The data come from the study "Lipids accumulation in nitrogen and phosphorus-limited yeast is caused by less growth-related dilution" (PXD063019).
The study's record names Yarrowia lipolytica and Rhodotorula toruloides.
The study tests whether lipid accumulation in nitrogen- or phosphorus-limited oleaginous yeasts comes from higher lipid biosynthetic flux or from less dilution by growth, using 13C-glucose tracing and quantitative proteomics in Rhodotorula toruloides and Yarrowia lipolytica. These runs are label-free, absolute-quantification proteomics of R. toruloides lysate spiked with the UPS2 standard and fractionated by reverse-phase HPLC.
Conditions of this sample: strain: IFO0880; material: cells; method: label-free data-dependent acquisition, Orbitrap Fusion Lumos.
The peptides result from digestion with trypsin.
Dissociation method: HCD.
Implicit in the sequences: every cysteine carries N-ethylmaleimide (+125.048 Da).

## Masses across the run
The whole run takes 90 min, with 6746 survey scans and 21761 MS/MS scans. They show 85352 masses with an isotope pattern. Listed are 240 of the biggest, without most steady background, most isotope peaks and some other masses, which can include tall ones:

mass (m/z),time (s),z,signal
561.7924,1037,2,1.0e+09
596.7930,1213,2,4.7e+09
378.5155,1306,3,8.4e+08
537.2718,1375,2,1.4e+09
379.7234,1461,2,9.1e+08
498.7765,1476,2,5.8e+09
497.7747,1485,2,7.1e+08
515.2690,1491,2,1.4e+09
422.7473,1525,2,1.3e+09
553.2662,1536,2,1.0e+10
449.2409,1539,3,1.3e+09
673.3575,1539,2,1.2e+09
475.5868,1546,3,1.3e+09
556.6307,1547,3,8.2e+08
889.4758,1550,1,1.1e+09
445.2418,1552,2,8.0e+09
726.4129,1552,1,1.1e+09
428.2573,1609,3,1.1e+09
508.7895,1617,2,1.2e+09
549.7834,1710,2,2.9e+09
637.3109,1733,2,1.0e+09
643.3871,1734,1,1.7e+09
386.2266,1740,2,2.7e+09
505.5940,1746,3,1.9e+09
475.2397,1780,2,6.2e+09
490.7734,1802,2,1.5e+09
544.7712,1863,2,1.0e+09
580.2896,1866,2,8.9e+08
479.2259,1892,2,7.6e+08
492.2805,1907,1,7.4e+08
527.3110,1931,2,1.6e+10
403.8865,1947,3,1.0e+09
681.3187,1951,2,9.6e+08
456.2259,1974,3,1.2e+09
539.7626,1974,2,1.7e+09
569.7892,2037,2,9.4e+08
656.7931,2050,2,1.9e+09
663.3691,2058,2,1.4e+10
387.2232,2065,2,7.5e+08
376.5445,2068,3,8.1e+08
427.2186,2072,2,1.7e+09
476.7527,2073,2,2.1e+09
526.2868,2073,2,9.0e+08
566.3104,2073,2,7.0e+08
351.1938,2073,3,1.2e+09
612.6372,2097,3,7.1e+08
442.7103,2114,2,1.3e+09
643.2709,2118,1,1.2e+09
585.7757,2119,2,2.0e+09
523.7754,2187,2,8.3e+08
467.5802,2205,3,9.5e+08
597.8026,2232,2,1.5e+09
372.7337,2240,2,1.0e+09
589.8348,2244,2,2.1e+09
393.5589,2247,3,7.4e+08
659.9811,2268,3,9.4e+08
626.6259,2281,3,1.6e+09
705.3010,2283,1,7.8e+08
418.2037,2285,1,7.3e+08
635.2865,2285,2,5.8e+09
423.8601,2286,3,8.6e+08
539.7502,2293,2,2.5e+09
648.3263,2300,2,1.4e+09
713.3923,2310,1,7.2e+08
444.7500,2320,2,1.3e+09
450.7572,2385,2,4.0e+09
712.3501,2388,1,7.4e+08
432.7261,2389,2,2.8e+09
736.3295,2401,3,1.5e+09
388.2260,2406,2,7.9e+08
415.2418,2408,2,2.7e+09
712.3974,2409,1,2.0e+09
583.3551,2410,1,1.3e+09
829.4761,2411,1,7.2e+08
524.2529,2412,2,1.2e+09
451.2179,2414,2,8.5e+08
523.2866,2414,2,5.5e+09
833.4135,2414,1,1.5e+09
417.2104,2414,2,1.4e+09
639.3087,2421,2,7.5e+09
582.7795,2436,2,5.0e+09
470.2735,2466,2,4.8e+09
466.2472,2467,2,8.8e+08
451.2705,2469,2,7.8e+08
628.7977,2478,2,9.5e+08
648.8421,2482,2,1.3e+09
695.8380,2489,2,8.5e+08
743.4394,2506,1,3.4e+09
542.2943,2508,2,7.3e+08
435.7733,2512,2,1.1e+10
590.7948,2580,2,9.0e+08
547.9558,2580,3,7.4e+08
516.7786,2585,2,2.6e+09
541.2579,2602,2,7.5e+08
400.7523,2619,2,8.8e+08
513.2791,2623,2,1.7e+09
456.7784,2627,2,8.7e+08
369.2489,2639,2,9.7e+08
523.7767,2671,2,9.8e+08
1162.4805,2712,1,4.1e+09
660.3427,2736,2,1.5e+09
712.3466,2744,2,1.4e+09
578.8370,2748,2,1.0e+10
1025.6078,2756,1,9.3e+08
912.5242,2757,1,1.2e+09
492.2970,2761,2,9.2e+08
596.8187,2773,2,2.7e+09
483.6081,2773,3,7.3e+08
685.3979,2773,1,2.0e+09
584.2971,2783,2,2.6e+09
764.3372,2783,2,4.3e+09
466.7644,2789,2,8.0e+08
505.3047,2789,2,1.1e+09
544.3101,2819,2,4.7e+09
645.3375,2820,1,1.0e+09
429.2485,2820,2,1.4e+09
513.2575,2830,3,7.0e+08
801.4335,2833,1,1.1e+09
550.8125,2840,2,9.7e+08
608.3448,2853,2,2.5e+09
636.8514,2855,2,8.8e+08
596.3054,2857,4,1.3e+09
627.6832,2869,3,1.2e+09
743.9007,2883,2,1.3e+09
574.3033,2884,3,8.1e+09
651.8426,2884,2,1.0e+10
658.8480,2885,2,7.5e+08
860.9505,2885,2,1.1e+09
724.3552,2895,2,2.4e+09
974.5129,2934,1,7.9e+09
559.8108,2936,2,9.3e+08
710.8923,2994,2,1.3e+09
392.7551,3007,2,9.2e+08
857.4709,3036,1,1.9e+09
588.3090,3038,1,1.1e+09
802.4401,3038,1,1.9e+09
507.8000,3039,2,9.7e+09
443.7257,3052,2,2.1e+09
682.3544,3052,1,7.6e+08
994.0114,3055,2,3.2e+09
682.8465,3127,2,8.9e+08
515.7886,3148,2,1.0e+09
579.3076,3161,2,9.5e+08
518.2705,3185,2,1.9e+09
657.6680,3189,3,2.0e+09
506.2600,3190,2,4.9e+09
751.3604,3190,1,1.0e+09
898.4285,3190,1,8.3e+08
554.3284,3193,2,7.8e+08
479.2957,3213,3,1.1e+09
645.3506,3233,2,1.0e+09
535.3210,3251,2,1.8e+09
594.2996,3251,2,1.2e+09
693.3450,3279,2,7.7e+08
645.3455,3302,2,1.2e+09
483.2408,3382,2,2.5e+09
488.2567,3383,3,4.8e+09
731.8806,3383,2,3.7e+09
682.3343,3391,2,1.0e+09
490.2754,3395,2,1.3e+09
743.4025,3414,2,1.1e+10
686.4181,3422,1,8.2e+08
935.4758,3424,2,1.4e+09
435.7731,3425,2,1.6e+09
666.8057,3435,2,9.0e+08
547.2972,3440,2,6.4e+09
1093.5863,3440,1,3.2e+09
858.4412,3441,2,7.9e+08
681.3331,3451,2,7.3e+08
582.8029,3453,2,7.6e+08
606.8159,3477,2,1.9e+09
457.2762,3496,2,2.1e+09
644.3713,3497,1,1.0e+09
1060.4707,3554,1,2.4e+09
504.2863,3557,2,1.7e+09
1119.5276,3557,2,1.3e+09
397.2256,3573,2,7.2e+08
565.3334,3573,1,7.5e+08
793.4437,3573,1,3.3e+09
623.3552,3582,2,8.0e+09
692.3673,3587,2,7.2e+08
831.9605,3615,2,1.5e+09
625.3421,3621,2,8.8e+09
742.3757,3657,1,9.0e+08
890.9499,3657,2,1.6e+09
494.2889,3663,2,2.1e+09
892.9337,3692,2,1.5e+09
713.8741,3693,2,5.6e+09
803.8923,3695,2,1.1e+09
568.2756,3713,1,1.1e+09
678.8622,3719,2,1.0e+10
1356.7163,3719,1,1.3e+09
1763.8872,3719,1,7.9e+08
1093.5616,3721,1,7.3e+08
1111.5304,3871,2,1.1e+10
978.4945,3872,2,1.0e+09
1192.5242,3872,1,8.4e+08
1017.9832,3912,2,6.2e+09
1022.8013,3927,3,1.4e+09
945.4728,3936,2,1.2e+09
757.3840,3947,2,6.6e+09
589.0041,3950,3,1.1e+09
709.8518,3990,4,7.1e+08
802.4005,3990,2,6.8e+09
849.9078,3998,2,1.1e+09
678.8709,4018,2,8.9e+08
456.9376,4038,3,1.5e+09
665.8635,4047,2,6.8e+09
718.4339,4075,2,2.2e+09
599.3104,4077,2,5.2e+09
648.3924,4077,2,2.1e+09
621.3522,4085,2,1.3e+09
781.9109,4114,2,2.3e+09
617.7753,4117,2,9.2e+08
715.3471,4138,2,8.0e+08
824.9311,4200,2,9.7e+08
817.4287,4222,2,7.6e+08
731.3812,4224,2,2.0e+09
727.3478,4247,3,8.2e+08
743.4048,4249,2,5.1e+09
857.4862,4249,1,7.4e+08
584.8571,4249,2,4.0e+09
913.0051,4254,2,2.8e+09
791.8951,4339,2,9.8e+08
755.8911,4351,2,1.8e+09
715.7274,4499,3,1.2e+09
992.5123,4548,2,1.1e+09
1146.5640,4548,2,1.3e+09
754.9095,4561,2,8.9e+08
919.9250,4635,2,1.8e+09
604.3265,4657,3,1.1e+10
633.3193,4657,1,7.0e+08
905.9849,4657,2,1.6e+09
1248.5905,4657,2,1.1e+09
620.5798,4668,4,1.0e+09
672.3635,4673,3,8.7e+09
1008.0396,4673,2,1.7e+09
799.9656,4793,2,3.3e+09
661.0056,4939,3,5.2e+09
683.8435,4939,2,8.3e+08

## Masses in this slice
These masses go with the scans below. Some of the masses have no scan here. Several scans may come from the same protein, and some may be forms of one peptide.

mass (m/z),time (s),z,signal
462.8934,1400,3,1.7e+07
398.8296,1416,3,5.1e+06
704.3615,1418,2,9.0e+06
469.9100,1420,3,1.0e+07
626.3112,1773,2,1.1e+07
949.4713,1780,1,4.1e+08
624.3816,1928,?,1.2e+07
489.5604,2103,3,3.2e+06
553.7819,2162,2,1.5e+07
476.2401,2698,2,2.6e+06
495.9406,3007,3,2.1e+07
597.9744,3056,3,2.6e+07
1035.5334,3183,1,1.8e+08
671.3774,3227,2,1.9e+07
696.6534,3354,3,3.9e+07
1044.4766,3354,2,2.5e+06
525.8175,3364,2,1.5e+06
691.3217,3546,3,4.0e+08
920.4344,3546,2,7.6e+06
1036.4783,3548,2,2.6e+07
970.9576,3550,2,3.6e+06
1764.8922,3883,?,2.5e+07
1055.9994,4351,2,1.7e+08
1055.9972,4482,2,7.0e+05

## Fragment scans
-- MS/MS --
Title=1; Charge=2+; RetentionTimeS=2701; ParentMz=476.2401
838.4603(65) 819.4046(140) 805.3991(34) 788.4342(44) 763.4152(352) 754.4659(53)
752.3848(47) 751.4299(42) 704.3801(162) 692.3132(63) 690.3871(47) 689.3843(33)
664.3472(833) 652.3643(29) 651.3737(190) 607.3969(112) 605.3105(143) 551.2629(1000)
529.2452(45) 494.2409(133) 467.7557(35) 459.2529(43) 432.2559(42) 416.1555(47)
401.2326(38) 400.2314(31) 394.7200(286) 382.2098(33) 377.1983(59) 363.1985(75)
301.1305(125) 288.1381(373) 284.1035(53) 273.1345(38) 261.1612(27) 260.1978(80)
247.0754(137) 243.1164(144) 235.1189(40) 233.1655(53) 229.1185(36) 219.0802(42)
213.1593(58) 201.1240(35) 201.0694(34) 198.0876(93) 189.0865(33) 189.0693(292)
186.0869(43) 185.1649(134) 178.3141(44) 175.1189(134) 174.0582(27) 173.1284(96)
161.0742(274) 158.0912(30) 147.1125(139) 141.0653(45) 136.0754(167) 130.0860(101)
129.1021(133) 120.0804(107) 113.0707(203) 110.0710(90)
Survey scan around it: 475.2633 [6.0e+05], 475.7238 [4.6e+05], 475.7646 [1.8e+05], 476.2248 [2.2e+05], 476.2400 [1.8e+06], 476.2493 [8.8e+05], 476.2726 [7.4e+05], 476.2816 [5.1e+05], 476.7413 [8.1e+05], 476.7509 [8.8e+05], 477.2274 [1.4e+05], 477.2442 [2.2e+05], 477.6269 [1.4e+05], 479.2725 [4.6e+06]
Ion assignments: {"y1": 175.12, "y3": 363.20, "y4": 494.24, "y5": 551.26, "y6": 664.35, "y7": 763.42, "y7++": 382.21, "b2": 189.07, "b3": 288.14, "y1-NH3": 158.09, "a2": 161.07, "internal-VL-CO": 185.16, "internal-ST": 189.09, "internal-MS-H2O": 201.07, "internal-VL": 213.16, "internal-MS": 219.08}
Best hit: GMVLGMSTR
Reliability: very high, 99%
Also possible: none
From: arginine--tRNA ligase (FGENESH: predicted gene_12.5, A0A0K3CJX9)

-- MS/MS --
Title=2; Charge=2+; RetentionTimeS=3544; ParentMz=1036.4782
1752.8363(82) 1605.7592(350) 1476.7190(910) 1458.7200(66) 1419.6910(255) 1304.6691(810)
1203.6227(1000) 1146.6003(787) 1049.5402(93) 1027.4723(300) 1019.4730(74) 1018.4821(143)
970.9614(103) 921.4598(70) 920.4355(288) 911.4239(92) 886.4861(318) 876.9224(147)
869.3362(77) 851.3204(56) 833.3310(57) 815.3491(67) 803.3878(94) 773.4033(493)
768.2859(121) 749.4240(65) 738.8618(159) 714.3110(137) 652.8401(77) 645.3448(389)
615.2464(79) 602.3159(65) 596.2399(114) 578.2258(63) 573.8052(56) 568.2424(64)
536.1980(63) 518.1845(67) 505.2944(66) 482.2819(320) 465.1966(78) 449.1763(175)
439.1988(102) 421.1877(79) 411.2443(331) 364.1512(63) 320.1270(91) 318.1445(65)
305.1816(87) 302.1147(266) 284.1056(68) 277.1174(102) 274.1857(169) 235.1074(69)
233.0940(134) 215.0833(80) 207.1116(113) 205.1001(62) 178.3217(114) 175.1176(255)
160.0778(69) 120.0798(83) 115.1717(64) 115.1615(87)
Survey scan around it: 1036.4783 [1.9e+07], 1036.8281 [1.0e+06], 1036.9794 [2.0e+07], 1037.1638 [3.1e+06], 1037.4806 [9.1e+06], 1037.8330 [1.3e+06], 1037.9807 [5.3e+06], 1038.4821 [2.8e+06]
Ion assignments: {"y1": 175.12, "y2": 274.19, "y3": 411.24, "y4": 482.28, "y5": 645.34, "y6": 773.40, "y7": 886.49, "y8": 1049.54, "y9": 1146.60, "y9++": 573.81, "y10": 1203.62, "y10++": 602.32, "y11": 1304.67, "y11++": 652.84, "y12": 1419.69, "y13": 1476.72, "y13++": 738.86, "y14": 1605.76, "y14++": 803.39, "y15": 1752.84, "y15++": 876.92, "y16++": 920.44, "y17++": 970.96, "b2": 233.09, "b3": 320.13, "b5": 596.24, "b7": 768.29, "b8": 869.34, "y13-H2O": 1458.72, "y16-H2O++": 911.42, "b2-H2O": 215.08, "b3-H2O": 302.11, "b5-H2O": 578.23, "b8-H2O": 851.32, "a2": 205.10, "a5": 568.24, "precursor-H2O++": 1027.47, "internal-SF-CO": 207.11, "internal-SF": 235.11, "internal-FE": 277.12, "internal-GPY": 318.14, "internal-SFE": 364.15, "internal-TSFE": 465.20, "imm. F": 120.08}
Best hit: MTSFEGDTGPYLQYAHVR
Reliability: very high, 99%
Also possible: none
From: arginine--tRNA ligase (FGENESH: predicted gene_12.5, A0A0K3CJX9)

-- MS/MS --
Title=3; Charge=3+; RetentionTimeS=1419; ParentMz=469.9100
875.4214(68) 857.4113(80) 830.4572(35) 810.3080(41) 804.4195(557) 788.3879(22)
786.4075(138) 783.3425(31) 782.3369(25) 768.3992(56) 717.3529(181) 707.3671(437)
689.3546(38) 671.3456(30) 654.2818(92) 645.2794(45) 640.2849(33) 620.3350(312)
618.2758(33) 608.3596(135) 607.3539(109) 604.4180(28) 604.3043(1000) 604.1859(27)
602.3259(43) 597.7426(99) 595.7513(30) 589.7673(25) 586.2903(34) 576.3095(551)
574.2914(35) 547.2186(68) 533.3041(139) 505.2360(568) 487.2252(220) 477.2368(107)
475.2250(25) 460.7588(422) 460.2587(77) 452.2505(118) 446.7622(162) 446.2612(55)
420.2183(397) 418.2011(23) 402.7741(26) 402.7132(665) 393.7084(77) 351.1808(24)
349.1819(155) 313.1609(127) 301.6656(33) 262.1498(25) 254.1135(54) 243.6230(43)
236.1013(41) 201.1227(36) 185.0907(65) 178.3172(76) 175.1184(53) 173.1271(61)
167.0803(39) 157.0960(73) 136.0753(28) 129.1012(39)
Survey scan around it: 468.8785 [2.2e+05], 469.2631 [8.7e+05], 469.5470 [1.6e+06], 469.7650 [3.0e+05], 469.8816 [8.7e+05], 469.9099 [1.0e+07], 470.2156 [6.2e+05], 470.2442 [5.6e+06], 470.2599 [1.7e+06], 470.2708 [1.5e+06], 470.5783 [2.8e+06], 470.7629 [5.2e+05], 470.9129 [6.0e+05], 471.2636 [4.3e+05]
Ion assignments: {"y1": 175.12, "y2": 262.15, "y3": 349.18, "y4": 420.22, "y5": 533.30, "y6": 620.34, "y7": 707.37, "y8": 804.42, "y8++": 402.71, "y9++": 452.25, "b4": 418.20, "b5": 505.24, "b6": 604.30, "b7++": 351.18, "b8": 788.39, "b9": 875.42, "y6-H2O": 602.33, "y6-H2O++": 301.67, "y7-H2O": 689.35, "y8-H2O": 786.41, "y8-H2O++": 393.71, "b3-H2O": 313.16, "b5-H2O": 487.23, "b6-H2O": 586.29, "b9-H2O": 857.41, "a5": 477.24, "a6": 576.31, "internal-PS-CO": 157.10, "internal-PS-H2O": 167.08, "internal-SL-CO": 173.13, "internal-PS": 185.09, "internal-SL": 201.12}
Best hit: RSSSSVPSSLASSR
Reliability: very high, 99%
Also possible: none
From: Aurora kinase (FGENESH: predicted gene_11.127, A0A0K3CMU6)

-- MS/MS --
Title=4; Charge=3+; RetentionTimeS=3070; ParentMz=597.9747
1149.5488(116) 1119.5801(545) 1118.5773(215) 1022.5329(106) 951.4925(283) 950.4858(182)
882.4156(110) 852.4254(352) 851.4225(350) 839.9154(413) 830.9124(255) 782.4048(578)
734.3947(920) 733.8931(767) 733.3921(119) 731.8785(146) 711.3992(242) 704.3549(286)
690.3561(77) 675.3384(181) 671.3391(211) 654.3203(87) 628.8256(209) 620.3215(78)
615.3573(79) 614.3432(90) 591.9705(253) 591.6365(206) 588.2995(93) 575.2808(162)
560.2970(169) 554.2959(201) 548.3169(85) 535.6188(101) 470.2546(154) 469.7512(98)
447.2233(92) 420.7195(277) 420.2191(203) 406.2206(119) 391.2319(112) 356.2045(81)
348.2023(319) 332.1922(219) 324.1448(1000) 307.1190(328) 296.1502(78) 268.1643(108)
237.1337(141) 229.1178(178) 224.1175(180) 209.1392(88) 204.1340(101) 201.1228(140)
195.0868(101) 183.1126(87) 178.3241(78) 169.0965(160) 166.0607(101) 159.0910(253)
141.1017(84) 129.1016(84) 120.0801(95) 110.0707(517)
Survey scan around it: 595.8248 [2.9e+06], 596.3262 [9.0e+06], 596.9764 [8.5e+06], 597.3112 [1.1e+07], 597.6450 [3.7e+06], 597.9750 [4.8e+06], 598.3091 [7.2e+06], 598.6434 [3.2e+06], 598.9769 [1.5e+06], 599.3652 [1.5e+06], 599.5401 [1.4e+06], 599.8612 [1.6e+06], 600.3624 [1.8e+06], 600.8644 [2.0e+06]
Ion assignments: {"y5": 614.34, "y6": 711.40, "y6++": 356.20, "y10": 1149.55, "y10++": 575.28, "y12++": 675.34, "y13++": 731.88, "y14++": 782.40, "y15++": 839.92, "b2": 229.12, "y1-H2O": 129.10, "y15-H2O++": 830.91, "a2": 201.12, "precursor-H2O+++": 591.97, "imm. H": 110.07}
Best hit: LDTLSIHDDAPPEQLK
Reliability: high, 90%
Also possible: none
From: Aurora kinase (FGENESH: predicted gene_11.127, A0A0K3CMU6)
Further peaks fit a co-eluting peptide: WHPLHPAVFGTVDGAGK (3+, m/z 596.98): y2 204.13, b2 324.14, y4 332.19, b5 671.34, y8 704.35, y9 851.42, y10 950.49, y12 1118.58

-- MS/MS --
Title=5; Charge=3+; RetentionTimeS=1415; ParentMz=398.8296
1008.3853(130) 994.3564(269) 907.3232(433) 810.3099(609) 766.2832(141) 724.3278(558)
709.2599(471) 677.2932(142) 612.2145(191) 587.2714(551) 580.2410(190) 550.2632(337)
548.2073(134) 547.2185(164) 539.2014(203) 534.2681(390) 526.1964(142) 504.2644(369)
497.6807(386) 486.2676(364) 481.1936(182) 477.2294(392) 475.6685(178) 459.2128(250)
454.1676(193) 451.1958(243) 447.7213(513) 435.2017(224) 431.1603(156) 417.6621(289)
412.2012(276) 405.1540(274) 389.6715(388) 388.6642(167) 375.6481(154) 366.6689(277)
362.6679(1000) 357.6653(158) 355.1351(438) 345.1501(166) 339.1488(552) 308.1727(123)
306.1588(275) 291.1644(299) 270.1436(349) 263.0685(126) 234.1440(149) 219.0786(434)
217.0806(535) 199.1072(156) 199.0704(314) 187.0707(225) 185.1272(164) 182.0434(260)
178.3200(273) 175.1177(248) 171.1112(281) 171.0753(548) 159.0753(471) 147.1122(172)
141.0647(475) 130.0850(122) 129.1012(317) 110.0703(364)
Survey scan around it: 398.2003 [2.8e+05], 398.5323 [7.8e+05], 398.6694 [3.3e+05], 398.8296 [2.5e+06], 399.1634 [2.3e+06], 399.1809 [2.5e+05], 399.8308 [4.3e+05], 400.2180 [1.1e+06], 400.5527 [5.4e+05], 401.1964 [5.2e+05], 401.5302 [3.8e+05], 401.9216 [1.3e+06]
Ion assignments: nothing assigned
Best hit: no peptide assigned

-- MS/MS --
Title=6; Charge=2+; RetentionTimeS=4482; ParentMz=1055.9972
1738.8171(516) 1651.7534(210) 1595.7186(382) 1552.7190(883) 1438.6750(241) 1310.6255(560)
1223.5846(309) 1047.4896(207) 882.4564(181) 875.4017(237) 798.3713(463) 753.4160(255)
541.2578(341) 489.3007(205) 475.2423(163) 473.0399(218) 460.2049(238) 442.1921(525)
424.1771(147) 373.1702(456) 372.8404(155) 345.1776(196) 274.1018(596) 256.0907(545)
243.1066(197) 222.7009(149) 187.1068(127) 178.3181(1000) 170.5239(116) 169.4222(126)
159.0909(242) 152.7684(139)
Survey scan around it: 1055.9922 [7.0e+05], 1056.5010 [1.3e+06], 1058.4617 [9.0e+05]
Ion assignments: {"y4": 489.30, "y6": 753.42, "y7": 882.46, "y9": 1223.58, "y10": 1310.63, "y11": 1438.68, "y12": 1552.72, "y14": 1738.82, "b3": 274.10, "b4": 373.17, "b5": 460.20, "b3-H2O": 256.09, "b5-H2O": 442.19, "b6-H2O": 541.26, "a4": 345.18, "precursor-NH3++": 1047.49, "internal-VS": 187.11, "internal-NQ": 243.11}
Best hit: (+42.01)-SSGVSVNQSCLETYQTLK
Reliability: very high, 99%
Also possible: none
From: Cofilin (Rt10032_c13g5039, A0A511KKW7)

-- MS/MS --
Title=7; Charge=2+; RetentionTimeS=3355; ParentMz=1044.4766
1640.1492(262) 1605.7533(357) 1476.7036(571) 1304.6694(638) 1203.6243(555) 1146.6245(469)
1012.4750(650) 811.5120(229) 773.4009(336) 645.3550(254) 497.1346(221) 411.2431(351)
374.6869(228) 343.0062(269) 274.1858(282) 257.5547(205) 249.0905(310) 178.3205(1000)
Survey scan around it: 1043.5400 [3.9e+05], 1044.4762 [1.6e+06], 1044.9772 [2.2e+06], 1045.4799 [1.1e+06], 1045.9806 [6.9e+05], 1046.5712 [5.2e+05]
Relative to scan 2, the neutral mass is about 16.00 Da heavier. Recurring here: that scan's y2, y3, y5, y6, y10, y11, y13 and y14. Shifted by that mass: that scan's b2 to 249.09.
Ion assignments: {"y2": 274.19, "y3": 411.24, "y5": 645.36, "y6": 773.40, "y10": 1203.62, "y11": 1304.67, "y13": 1476.70, "y14": 1605.75, "b2": 249.09, "precursor-CH4SO++": 1012.48}
Best hit: M(+15.99)TSFEGDTGPYLQYAHVR
Reliability: very high, 99%
Also possible: none
From: arginine--tRNA ligase (FGENESH: predicted gene_12.5, A0A0K3CJX9)

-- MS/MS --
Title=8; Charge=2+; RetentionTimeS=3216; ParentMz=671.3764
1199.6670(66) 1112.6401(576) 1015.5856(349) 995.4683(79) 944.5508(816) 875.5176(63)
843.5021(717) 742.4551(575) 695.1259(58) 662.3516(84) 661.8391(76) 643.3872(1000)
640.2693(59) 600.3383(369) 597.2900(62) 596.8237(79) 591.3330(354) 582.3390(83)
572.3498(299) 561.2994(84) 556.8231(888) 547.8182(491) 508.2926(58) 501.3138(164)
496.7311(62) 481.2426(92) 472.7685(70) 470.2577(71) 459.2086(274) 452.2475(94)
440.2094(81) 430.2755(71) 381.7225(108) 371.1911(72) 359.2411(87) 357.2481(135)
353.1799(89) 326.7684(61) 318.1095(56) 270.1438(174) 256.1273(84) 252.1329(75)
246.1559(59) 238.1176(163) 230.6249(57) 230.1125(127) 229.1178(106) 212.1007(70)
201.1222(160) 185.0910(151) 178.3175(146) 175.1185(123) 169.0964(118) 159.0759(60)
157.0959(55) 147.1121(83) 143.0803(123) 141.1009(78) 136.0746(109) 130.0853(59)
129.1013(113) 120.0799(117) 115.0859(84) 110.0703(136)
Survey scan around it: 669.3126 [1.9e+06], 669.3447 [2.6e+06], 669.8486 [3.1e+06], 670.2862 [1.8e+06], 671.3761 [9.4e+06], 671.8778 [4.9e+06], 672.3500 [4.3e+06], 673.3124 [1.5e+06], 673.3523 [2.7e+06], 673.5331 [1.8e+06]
Ion assignments: {"y1": 175.12, "y2": 246.16, "y3": 359.24, "y4": 430.28, "y5": 501.31, "y6": 572.35, "y7": 643.39, "y8": 742.46, "y9": 843.50, "y10": 944.55, "y11": 1015.59, "y11++": 508.29, "y12": 1112.64, "y12++": 556.82, "y13": 1199.67, "y13++": 600.34, "b2": 143.08, "b3": 230.11, "y12-H2O++": 547.82, "y13-H2O++": 591.33, "b3-H2O": 212.10, "b6-H2O": 481.24, "a2": 115.09, "internal-PA-CO": 141.10, "internal-SP-CO": 157.10, "internal-AS": 159.08, "internal-PA": 169.10, "internal-SP": 185.09, "internal-TV": 201.12, "internal-ASP-H2O": 238.12, "internal-PAT-H2O": 252.13, "internal-ASP": 256.13, "internal-PAT": 270.14, "internal-PATT": 371.19, "internal-PATTV": 470.26}
Best hit: AASPATTVAAAALAR
Reliability: very high, 99%
Also possible: none
From: Nuclear export factor (FGENESH: predicted gene_11.218, A0A0K3CRS4)

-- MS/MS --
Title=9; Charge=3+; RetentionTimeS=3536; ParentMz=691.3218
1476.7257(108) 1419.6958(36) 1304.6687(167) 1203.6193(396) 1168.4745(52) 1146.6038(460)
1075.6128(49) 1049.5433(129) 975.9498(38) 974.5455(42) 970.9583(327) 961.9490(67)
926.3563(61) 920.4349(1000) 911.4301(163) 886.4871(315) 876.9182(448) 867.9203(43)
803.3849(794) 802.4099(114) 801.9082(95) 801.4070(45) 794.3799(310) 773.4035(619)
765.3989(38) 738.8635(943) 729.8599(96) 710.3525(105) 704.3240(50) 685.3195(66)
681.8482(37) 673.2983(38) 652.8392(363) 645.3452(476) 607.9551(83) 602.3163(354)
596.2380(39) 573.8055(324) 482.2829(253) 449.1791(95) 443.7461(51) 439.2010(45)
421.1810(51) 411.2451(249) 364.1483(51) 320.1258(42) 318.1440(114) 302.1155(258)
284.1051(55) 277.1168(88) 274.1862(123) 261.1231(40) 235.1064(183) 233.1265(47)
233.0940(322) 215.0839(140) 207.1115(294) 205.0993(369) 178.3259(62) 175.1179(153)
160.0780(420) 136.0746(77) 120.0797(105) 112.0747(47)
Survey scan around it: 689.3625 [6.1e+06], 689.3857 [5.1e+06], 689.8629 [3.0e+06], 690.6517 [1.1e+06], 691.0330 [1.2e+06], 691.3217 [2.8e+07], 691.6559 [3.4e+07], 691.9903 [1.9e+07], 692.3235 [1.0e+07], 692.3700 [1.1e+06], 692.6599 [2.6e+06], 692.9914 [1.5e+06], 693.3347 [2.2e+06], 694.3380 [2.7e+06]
The same neutral mass as scan 2, at another charge and at about the same time. Recurring here: scan 2's y11++, y12, y13, y13++, y14++, y15++, y16++ and y17++.
Ion assignments: {"y1": 175.12, "y2": 274.19, "y3": 411.25, "y4": 482.28, "y5": 645.35, "y6": 773.40, "y7": 886.49, "y7++": 443.75, "y8": 1049.54, "y9": 1146.60, "y9++": 573.81, "y10": 1203.62, "y10++": 602.32, "y11": 1304.67, "y11++": 652.84, "y12": 1419.70, "y12++": 710.35, "y13": 1476.73, "y13++": 738.86, "y14++": 803.38, "y15++": 876.92, "y16++": 920.43, "y17++": 970.96, "b2": 233.09, "b3": 320.13, "b5": 596.24, "b9": 926.36, "y13-H2O++": 729.86, "y14-H2O++": 794.38, "y15-H2O++": 867.92, "y16-H2O++": 911.43, "y17-H2O++": 961.95, "b2-H2O": 215.08, "b3-H2O": 302.12, "b4-H2O": 449.18, "a2": 205.10, "precursor-H2O+++": 685.32, "internal-SF-CO": 207.11, "internal-PY-CO": 233.13, "internal-SF": 235.11, "internal-PY": 261.12, "internal-FE": 277.12, "internal-GPY": 318.14, "internal-SFE": 364.15, "imm. F": 120.08, "imm. Y": 136.07}
Best hit: MTSFEGDTGPYLQYAHVR
Reliability: very high, 99%
Also possible: none
From: arginine--tRNA ligase (FGENESH: predicted gene_12.5, A0A0K3CJX9)

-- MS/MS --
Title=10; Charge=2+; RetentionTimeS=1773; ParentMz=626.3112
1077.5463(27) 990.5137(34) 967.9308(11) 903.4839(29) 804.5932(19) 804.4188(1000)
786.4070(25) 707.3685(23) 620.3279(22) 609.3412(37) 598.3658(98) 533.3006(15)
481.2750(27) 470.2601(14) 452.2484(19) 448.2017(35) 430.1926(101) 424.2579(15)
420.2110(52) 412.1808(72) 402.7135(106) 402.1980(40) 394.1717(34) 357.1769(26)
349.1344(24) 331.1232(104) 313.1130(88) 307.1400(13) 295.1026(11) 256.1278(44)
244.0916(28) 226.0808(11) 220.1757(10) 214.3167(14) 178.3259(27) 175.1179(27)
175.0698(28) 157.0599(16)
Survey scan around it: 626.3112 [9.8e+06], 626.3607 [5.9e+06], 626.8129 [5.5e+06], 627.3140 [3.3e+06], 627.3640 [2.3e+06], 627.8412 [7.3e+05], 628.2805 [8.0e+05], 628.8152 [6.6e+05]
Compared with scan 3, this peptide measures about 156.10 Da lighter. Recurring here: that scan's y1, y4, y5, y6, y7, y8, y8++ and y9++. Moved by the same mass: scan 3's b5 to 349.13 (b4 here), b6 to 448.20 (b5 here).
Ion assignments: {"y1": 175.12, "y4": 420.21, "y5": 533.30, "y6": 620.33, "y7": 707.37, "y8": 804.42, "y8++": 402.71, "y9": 903.48, "y9++": 452.25, "y10": 990.51, "y11": 1077.55, "b2": 175.07, "b4": 349.13, "b5": 448.20, "y8-H2O": 786.41, "b2-H2O": 157.06, "b3-H2O": 244.09, "b4-H2O": 331.12, "b5-H2O": 430.19}
Best hit: SSSSVPSSLASSR
Reliability: very high, 99%
Also possible: none
From: Aurora kinase (FGENESH: predicted gene_11.127, A0A0K3CMU6)

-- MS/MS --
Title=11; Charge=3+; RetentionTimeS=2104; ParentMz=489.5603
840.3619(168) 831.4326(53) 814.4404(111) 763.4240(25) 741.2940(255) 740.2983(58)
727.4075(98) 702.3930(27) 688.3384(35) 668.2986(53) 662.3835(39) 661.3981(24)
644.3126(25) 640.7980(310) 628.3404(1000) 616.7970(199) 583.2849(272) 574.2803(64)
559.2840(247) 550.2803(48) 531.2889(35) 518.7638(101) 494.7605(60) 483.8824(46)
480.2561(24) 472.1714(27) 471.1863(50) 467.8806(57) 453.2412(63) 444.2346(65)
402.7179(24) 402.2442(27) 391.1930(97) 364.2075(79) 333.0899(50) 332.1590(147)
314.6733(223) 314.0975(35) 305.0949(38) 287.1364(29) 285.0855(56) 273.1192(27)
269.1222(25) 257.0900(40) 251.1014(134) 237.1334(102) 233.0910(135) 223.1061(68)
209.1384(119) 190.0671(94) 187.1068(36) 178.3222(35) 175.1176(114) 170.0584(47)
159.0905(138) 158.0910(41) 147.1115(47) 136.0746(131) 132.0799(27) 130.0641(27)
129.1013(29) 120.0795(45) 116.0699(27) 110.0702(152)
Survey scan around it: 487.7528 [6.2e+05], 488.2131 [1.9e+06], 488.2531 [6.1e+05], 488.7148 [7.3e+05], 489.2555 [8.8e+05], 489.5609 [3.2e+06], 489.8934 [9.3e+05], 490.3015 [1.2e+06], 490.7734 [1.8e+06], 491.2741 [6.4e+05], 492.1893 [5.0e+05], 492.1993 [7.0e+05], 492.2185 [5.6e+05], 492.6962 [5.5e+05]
Ion assignments: {"y1": 175.12, "y7++": 402.72, "y8++": 453.24, "y9++": 518.76, "y10++": 583.28, "y11++": 640.80, "y1-NH3": 158.09, "y6-NH3": 688.34, "y8-H2O++": 444.23, "y10-H2O++": 574.28, "precursor-NH3+++": 483.88, "imm. W": 159.09}
Best hit: WDEMTVGSETRR
Reliability: very high, 98%
Also possible: none
From: BCAS3 WD40 domain-containing protein (AAT19DRAFT_11498, A0A2S9ZWX9)

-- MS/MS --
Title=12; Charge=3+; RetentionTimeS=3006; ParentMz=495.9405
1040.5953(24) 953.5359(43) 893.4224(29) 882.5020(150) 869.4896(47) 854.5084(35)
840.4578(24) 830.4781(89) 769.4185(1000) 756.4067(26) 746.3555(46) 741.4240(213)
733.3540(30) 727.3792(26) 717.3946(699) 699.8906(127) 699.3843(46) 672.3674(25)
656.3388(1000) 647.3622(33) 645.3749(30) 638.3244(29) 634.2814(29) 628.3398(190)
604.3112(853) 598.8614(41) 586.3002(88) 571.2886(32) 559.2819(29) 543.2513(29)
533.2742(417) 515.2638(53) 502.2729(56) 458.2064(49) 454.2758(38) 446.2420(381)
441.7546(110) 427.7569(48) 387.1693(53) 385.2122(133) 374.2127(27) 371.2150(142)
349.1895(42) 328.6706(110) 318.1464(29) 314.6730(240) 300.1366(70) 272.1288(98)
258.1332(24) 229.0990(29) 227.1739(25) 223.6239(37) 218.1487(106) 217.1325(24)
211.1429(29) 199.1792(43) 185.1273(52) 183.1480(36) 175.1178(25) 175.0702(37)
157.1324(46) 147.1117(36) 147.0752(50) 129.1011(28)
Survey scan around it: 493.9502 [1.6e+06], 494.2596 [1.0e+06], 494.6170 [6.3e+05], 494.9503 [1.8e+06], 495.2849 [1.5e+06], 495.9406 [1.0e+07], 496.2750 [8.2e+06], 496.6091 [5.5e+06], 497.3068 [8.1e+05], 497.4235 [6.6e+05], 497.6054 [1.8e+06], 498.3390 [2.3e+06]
Ion assignments: nothing assigned
Best hit: none found

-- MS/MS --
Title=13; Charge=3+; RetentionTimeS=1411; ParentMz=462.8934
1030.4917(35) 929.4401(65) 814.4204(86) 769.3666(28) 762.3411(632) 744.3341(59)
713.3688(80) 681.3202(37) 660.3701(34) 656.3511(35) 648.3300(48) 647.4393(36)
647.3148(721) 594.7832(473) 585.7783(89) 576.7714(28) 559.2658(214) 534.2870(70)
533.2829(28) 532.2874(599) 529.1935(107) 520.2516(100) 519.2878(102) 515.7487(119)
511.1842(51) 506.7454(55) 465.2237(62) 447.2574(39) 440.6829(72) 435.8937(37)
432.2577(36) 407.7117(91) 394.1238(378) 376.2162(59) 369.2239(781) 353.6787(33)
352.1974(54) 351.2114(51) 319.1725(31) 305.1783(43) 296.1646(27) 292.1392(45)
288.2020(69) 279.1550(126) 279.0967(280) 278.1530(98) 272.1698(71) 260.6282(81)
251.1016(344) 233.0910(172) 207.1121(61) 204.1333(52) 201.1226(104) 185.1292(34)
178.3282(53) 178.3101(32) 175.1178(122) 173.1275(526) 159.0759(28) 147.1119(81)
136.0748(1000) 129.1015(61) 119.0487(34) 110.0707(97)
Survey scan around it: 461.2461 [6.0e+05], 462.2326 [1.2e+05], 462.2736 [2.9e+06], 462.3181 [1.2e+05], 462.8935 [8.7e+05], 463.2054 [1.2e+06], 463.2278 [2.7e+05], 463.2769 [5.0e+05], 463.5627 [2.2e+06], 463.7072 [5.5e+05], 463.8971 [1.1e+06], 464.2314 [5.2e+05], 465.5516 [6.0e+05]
Ion assignments: nothing assigned
Best hit: no peptide assigned
Some peaks fit a peptide that may have been co-isolated: YDDYPPR (2+, m/z 463.21): y1 175.12, y2 272.17, b2 279.10, y3 369.22, b3 394.12, y4 532.29, y5 647.31, y6 762.34

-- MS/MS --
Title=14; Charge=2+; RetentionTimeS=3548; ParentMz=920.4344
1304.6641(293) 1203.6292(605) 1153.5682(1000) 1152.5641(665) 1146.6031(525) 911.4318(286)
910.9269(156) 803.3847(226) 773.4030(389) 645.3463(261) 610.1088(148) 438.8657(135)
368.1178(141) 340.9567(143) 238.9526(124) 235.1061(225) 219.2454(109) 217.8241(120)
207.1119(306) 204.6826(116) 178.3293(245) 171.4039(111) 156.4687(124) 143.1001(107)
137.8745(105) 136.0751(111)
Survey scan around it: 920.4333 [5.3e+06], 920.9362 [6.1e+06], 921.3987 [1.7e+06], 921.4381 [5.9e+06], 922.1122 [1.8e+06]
Compared with scan 2, this peptide measures about 232.09 Da lighter. The peaks in common include scan 2's y5, y6, y9, y10, y11 and y14++.
Ion assignments: {"y5": 645.35, "y6": 773.40, "y9": 1146.60, "y10": 1203.63, "y11": 1304.66, "y14++": 803.38, "b2": 235.11, "a2": 207.11, "precursor-H2O++": 911.43, "imm. Y": 136.08}
Best hit: SFEGDTGPYLQYAHVR
Reliability: high, 90%
Also possible: none
From: arginine--tRNA ligase (FGENESH: predicted gene_12.5, A0A0K3CJX9)

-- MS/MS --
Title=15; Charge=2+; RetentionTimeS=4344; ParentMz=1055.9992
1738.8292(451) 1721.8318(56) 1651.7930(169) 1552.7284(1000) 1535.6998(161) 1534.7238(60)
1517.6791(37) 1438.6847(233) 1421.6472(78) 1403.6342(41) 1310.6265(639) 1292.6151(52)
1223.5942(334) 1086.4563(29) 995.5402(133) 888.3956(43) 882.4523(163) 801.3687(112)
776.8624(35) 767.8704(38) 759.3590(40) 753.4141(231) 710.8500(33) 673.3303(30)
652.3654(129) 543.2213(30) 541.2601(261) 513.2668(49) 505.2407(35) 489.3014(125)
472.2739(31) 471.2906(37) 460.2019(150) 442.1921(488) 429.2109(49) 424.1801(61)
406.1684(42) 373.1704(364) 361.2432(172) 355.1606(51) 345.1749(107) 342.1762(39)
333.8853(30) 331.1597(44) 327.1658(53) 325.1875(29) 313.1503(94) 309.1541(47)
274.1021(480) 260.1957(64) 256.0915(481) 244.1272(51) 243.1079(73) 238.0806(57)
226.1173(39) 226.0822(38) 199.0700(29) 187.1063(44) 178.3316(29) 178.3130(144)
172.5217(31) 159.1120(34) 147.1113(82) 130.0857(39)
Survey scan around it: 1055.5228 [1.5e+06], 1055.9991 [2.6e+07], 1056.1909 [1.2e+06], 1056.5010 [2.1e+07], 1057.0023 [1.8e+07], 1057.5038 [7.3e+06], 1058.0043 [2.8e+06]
Same precursor as scan 6, but 2 min earlier. The peaks in common include that scan's y4, y6, y7, y9, y10, y11, y12 and y14.
Ion assignments: {"y1": 147.11, "y2": 260.20, "y3": 361.24, "y4": 489.30, "y5": 652.37, "y6": 753.41, "y7": 882.45, "y8": 995.54, "y9": 1223.59, "y10": 1310.63, "y11": 1438.68, "y12": 1552.73, "y12++": 776.86, "y13": 1651.79, "y14": 1738.83, "b3": 274.10, "b4": 373.17, "b5": 460.20, "b8": 801.37, "b9": 888.40, "y1-NH3": 130.09, "y4-H2O": 471.29, "y4-NH3": 472.27, "y10-H2O": 1292.62, "y11-NH3": 1421.65, "y12-H2O": 1534.72, "y12-NH3": 1535.70, "b2-H2O": 199.07, "b3-H2O": 256.09, "b4-H2O": 355.16, "b5-H2O": 442.19, "b6-H2O": 541.26, "a4": 345.17, "internal-VS-CO": 159.11, "internal-VS": 187.11, "internal-SGV-H2O": 226.12, "internal-NQ": 243.11, "internal-SGV": 244.13, "internal-SGVS": 331.16, "internal-VNQ": 342.18, "internal-SVNQ": 429.21}
Best hit: (+42.01)-SSGVSVNQSCLETYQTLK
Reliability: very high, 99%
Also possible: none
From: Cofilin (Rt10032_c13g5039, A0A511KKW7)

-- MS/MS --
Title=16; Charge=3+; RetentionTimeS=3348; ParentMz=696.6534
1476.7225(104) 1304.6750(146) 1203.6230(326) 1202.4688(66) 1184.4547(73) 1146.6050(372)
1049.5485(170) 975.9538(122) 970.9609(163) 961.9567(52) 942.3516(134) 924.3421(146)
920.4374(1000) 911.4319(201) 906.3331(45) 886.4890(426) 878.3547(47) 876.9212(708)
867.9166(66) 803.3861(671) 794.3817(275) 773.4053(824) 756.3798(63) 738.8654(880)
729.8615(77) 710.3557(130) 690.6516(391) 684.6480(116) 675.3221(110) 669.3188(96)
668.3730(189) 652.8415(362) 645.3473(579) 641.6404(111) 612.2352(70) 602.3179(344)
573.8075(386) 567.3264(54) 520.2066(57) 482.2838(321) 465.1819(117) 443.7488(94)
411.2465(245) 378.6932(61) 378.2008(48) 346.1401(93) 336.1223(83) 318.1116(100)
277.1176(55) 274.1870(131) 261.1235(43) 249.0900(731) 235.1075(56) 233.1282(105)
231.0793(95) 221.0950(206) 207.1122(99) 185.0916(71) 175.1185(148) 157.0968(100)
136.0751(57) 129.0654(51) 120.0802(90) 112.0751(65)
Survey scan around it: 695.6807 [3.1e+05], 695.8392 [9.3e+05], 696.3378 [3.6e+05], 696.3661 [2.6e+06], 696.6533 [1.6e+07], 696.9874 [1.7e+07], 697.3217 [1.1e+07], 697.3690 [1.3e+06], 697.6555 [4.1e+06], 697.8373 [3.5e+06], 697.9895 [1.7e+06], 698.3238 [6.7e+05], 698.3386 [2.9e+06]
The same neutral mass as scan 7, at another charge and at about the same time. Recurring here: that scan's b2, y2, y3, y5, y6, y10, y11 and y13.
Ion assignments: {"y1": 175.12, "y2": 274.19, "y3": 411.25, "y4": 482.28, "y5": 645.35, "y6": 773.41, "y7": 886.49, "y7++": 443.75, "y8": 1049.55, "y9": 1146.61, "y9++": 573.81, "y10": 1203.62, "y10++": 602.32, "y11": 1304.68, "y11++": 652.84, "y12++": 710.36, "y13": 1476.72, "y13++": 738.87, "y14++": 803.39, "y15++": 876.92, "y16++": 920.44, "y17++": 970.96, "b2": 249.09, "b3": 336.12, "b5": 612.24, "b9": 942.35, "b11": 1202.47, "y6-NH3": 756.38, "y6-NH3++": 378.69, "y13-H2O++": 729.86, "y14-H2O++": 794.38, "y15-H2O++": 867.92, "y16-H2O++": 911.43, "y17-H2O++": 961.96, "b2-CH4SO": 185.09, "b2-H2O": 231.08, "b3-H2O": 318.11, "b4-H2O": 465.18, "b9-CH4SO": 878.35, "b9-H2O": 924.34, "b11-H2O": 1184.45, "a2": 221.10, "precursor-CH4SO+++": 675.32, "precursor-H2O+++": 690.65, "internal-SF-CO": 207.11, "internal-PY-CO": 233.13, "internal-SF": 235.11, "internal-PY": 261.12, "internal-FE": 277.12, "imm. F": 120.08, "imm. Y": 136.08}
Best hit: M(+15.99)TSFEGDTGPYLQYAHVR
Reliability: very high, 99%
Also possible: none
From: arginine--tRNA ligase (FGENESH: predicted gene_12.5, A0A0K3CJX9)

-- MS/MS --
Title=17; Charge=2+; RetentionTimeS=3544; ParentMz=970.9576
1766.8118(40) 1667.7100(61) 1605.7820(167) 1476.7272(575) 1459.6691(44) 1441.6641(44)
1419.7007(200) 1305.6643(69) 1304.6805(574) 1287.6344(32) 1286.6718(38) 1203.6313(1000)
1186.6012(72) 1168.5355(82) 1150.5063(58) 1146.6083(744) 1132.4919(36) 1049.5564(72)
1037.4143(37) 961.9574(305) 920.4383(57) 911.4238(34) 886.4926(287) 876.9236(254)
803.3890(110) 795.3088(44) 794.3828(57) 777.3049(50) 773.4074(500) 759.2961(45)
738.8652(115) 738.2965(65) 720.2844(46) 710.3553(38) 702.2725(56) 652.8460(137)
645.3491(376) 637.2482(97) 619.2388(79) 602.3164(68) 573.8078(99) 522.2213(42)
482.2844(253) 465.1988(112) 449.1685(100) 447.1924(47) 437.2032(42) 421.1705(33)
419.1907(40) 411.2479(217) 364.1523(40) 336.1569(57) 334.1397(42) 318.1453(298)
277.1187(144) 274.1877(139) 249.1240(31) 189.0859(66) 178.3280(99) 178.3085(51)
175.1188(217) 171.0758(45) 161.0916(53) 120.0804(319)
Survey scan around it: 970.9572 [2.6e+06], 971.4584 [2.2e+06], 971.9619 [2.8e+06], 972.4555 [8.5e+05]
Relative to scan 14, this peptide measures about 101.05 Da heavier. Recurring here: scan 14's y5, y6, y9, y10, y11 and y14++. Moved by the same mass: that scan's b2 to 336.16 (b3 here).
Ion assignments: {"y1": 175.12, "y2": 274.19, "y3": 411.25, "y4": 482.28, "y5": 645.35, "y6": 773.41, "y7": 886.49, "y8": 1049.56, "y9": 1146.61, "y9++": 573.81, "y10": 1203.63, "y10++": 602.32, "y11": 1304.68, "y11++": 652.85, "y12": 1419.70, "y12++": 710.36, "y13": 1476.73, "y13++": 738.87, "y14": 1605.78, "y14++": 803.39, "y15++": 876.92, "y16++": 920.44, "b2": 189.09, "b3": 336.16, "b4": 465.20, "b5": 522.22, "b6": 637.25, "b7": 738.30, "b16": 1766.81, "y10-NH3": 1186.60, "y11-H2O": 1286.67, "y14-H2O++": 794.38, "b2-H2O": 171.08, "b3-H2O": 318.15, "b4-H2O": 447.19, "b6-H2O": 619.24, "b7-H2O": 720.28, "b8-H2O": 777.30, "b10-H2O": 1037.41, "b11-H2O": 1150.51, "a2": 161.09, "a4": 437.20, "precursor-H2O++": 961.96, "internal-FE-CO": 249.12, "internal-FE": 277.12, "internal-FEG": 334.14, "internal-SFE": 364.15, "internal-TGPY": 419.19, "internal-SFEG": 421.17, "internal-FEGD": 449.17, "imm. F": 120.08}
Best hit: TSFEGDTGPYLQYAHVR
Reliability: very high, 99%
Also possible: none
From: arginine--tRNA ligase (FGENESH: predicted gene_12.5, A0A0K3CJX9)

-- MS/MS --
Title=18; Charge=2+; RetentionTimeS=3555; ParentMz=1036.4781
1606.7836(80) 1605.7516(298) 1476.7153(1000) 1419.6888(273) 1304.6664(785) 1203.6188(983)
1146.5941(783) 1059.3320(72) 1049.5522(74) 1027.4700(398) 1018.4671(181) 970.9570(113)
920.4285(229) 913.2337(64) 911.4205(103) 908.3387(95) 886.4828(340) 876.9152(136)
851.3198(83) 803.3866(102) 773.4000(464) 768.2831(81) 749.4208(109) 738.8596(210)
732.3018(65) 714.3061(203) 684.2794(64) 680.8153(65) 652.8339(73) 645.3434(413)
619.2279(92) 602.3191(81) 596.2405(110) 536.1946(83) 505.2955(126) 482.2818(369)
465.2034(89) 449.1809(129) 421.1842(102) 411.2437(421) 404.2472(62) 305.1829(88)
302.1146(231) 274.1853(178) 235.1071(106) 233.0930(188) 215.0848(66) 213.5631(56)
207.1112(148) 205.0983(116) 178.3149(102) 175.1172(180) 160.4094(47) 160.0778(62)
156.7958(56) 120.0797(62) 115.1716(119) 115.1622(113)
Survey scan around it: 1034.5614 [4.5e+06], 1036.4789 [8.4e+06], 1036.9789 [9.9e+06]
Same precursor as scan 2 and at about the same time. Recurring here: that scan's y12, y13, y13++, y14, y14++, y15++, y16++ and y17++.
Ion assignments: {"y1": 175.12, "y2": 274.19, "y3": 411.24, "y4": 482.28, "y5": 645.34, "y6": 773.40, "y7": 886.48, "y8": 1049.55, "y9": 1146.59, "y10": 1203.62, "y10++": 602.32, "y11": 1304.67, "y11++": 652.83, "y12": 1419.69, "y13": 1476.72, "y13++": 738.86, "y14": 1605.75, "y14++": 803.39, "y15++": 876.92, "y16++": 920.43, "y17++": 970.96, "b2": 233.09, "b5": 596.24, "b7": 768.28, "y16-H2O++": 911.42, "b2-H2O": 215.08, "b3-H2O": 302.11, "b4-H2O": 449.18, "b8-H2O": 851.32, "b9-H2O": 908.34, "a2": 205.10, "precursor-H2O++": 1027.47, "internal-SF-CO": 207.11, "internal-SF": 235.11, "imm. F": 120.08}
Best hit: MTSFEGDTGPYLQYAHVR
Reliability: very high, 99%
Also possible: none
From: arginine--tRNA ligase (FGENESH: predicted gene_12.5, A0A0K3CJX9)

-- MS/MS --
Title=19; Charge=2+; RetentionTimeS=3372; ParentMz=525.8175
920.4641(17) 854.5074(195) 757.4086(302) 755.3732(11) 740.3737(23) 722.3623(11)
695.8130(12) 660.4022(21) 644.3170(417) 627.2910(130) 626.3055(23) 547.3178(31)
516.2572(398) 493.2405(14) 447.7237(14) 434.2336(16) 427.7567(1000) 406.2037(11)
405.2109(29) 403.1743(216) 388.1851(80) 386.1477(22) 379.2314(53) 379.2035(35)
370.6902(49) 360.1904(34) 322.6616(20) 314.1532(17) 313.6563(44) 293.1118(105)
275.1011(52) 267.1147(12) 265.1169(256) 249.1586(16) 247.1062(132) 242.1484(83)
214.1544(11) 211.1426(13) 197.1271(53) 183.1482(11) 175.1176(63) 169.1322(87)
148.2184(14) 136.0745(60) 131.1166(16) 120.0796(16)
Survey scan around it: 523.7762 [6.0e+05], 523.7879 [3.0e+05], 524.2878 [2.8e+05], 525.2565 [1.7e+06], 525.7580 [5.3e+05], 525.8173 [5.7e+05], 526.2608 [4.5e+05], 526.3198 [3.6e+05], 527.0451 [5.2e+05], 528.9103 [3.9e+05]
Ion assignments: nothing assigned
Best hit: not identified

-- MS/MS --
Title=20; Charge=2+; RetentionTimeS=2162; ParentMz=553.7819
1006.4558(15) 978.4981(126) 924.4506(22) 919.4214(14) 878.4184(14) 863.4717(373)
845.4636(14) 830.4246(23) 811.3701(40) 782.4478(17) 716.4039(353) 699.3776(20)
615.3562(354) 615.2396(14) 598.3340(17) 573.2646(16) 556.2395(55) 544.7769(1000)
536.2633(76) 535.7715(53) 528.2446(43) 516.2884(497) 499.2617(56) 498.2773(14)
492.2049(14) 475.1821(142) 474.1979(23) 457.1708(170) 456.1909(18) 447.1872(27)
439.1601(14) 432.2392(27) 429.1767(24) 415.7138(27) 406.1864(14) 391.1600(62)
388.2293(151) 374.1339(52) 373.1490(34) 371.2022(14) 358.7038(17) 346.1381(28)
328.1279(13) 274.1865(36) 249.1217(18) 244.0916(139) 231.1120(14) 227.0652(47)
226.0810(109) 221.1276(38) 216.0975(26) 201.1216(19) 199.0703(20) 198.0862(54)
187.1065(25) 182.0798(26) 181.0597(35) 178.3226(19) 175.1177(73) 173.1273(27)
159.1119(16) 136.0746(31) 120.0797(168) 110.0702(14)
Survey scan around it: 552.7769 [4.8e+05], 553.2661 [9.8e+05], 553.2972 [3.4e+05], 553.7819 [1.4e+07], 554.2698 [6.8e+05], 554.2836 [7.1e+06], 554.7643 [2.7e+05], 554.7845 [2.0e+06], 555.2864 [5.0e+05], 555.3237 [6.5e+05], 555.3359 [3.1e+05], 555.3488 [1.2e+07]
Ion assignments: {"y1": 175.12, "y2": 274.19, "y3": 388.23, "y4": 516.29, "y5": 615.36, "y6": 716.40, "y6++": 358.70, "y7": 863.47, "y7++": 432.24, "y8": 978.50, "b2": 244.09, "b3": 391.16, "b4": 492.20, "y3-NH3": 371.20, "y4-H2O": 498.28, "y4-NH3": 499.26, "y5-NH3": 598.33, "y6-NH3": 699.38, "y7-H2O": 845.46, "b2-H2O": 226.08, "b2-NH3": 227.07, "b3-H2O": 373.15, "b3-NH3": 374.13, "b4-H2O": 474.20, "b4-NH3": 475.18, "b5-H2O": 573.26, "a2": 216.10, "precursor-H2O++": 544.78, "internal-TV-CO": 173.13, "internal-TV": 201.12, "internal-FT-CO": 221.13, "internal-FT-H2O": 231.11, "internal-FT": 249.12, "imm. F": 120.08}
Best hit: QDFTVQNVR
Reliability: very high, 99%
Also possible: none
From: Nuclear export factor (FGENESH: predicted gene_11.218, A0A0K3CRS4)

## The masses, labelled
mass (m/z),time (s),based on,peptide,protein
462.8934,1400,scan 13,no label,-
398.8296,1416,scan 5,no label,-
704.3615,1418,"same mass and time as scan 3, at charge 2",RSSSSVPSSLASSR,Aurora kinase (A0A0K3CMU6)
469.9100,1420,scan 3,RSSSSVPSSLASSR,Aurora kinase (A0A0K3CMU6)
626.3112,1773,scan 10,SSSSVPSSLASSR,Aurora kinase (A0A0K3CMU6)
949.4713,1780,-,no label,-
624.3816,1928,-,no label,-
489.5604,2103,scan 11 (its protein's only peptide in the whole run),WDEMTVGSETRR,BCAS3 WD40 domain-containing protein (A0A2S9ZWX9) (rests on one peptide)
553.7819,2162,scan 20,QDFTVQNVR,Nuclear export factor (A0A0K3CRS4)
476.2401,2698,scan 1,GMVLGMSTR,arginine--tRNA ligase (A0A0K3CJX9)
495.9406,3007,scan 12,no label,-
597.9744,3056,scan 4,LDTLSIHDDAPPEQLK,Aurora kinase (A0A0K3CMU6)
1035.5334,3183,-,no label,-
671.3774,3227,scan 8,AASPATTVAAAALAR,Nuclear export factor (A0A0K3CRS4)
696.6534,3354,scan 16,M(+15.99)TSFEGDTGPYLQYAHVR,arginine--tRNA ligase (A0A0K3CJX9)
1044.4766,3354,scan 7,M(+15.99)TSFEGDTGPYLQYAHVR,arginine--tRNA ligase (A0A0K3CJX9)
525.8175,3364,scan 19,no label,-
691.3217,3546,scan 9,MTSFEGDTGPYLQYAHVR,arginine--tRNA ligase (A0A0K3CJX9)
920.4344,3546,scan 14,SFEGDTGPYLQYAHVR,arginine--tRNA ligase (A0A0K3CJX9)
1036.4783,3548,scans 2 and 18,MTSFEGDTGPYLQYAHVR,arginine--tRNA ligase (A0A0K3CJX9)
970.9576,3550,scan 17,TSFEGDTGPYLQYAHVR,arginine--tRNA ligase (A0A0K3CJX9)
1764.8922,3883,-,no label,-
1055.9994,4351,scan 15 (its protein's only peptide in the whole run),(+42.01)-SSGVSVNQSCLETYQTLK,Cofilin (A0A511KKW7) (rests on one peptide)
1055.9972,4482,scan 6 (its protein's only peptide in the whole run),(+42.01)-SSGVSVNQSCLETYQTLK,Cofilin (A0A511KKW7) (rests on one peptide)

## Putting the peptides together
- Scans 1, 2, 7, 9, 14, 16, 17 and 18: 4 peptides of arginine--tRNA ligase (FGENESH: predicted gene_12.5, A0A0K3CJX9). These scans cover residues 426-434 and 501-518 of its 635 residues.
- Scans 3, 4 and 10: 3 peptides of Aurora kinase (FGENESH: predicted gene_11.127, A0A0K3CMU6). These scans cover residues 16-31 and 486-499 of its 504 residues.
- Scans 8 and 20: 2 peptides of Nuclear export factor (FGENESH: predicted gene_11.218, A0A0K3CRS4). These scans cover residues 371-379 and 826-840 of its 1461 residues.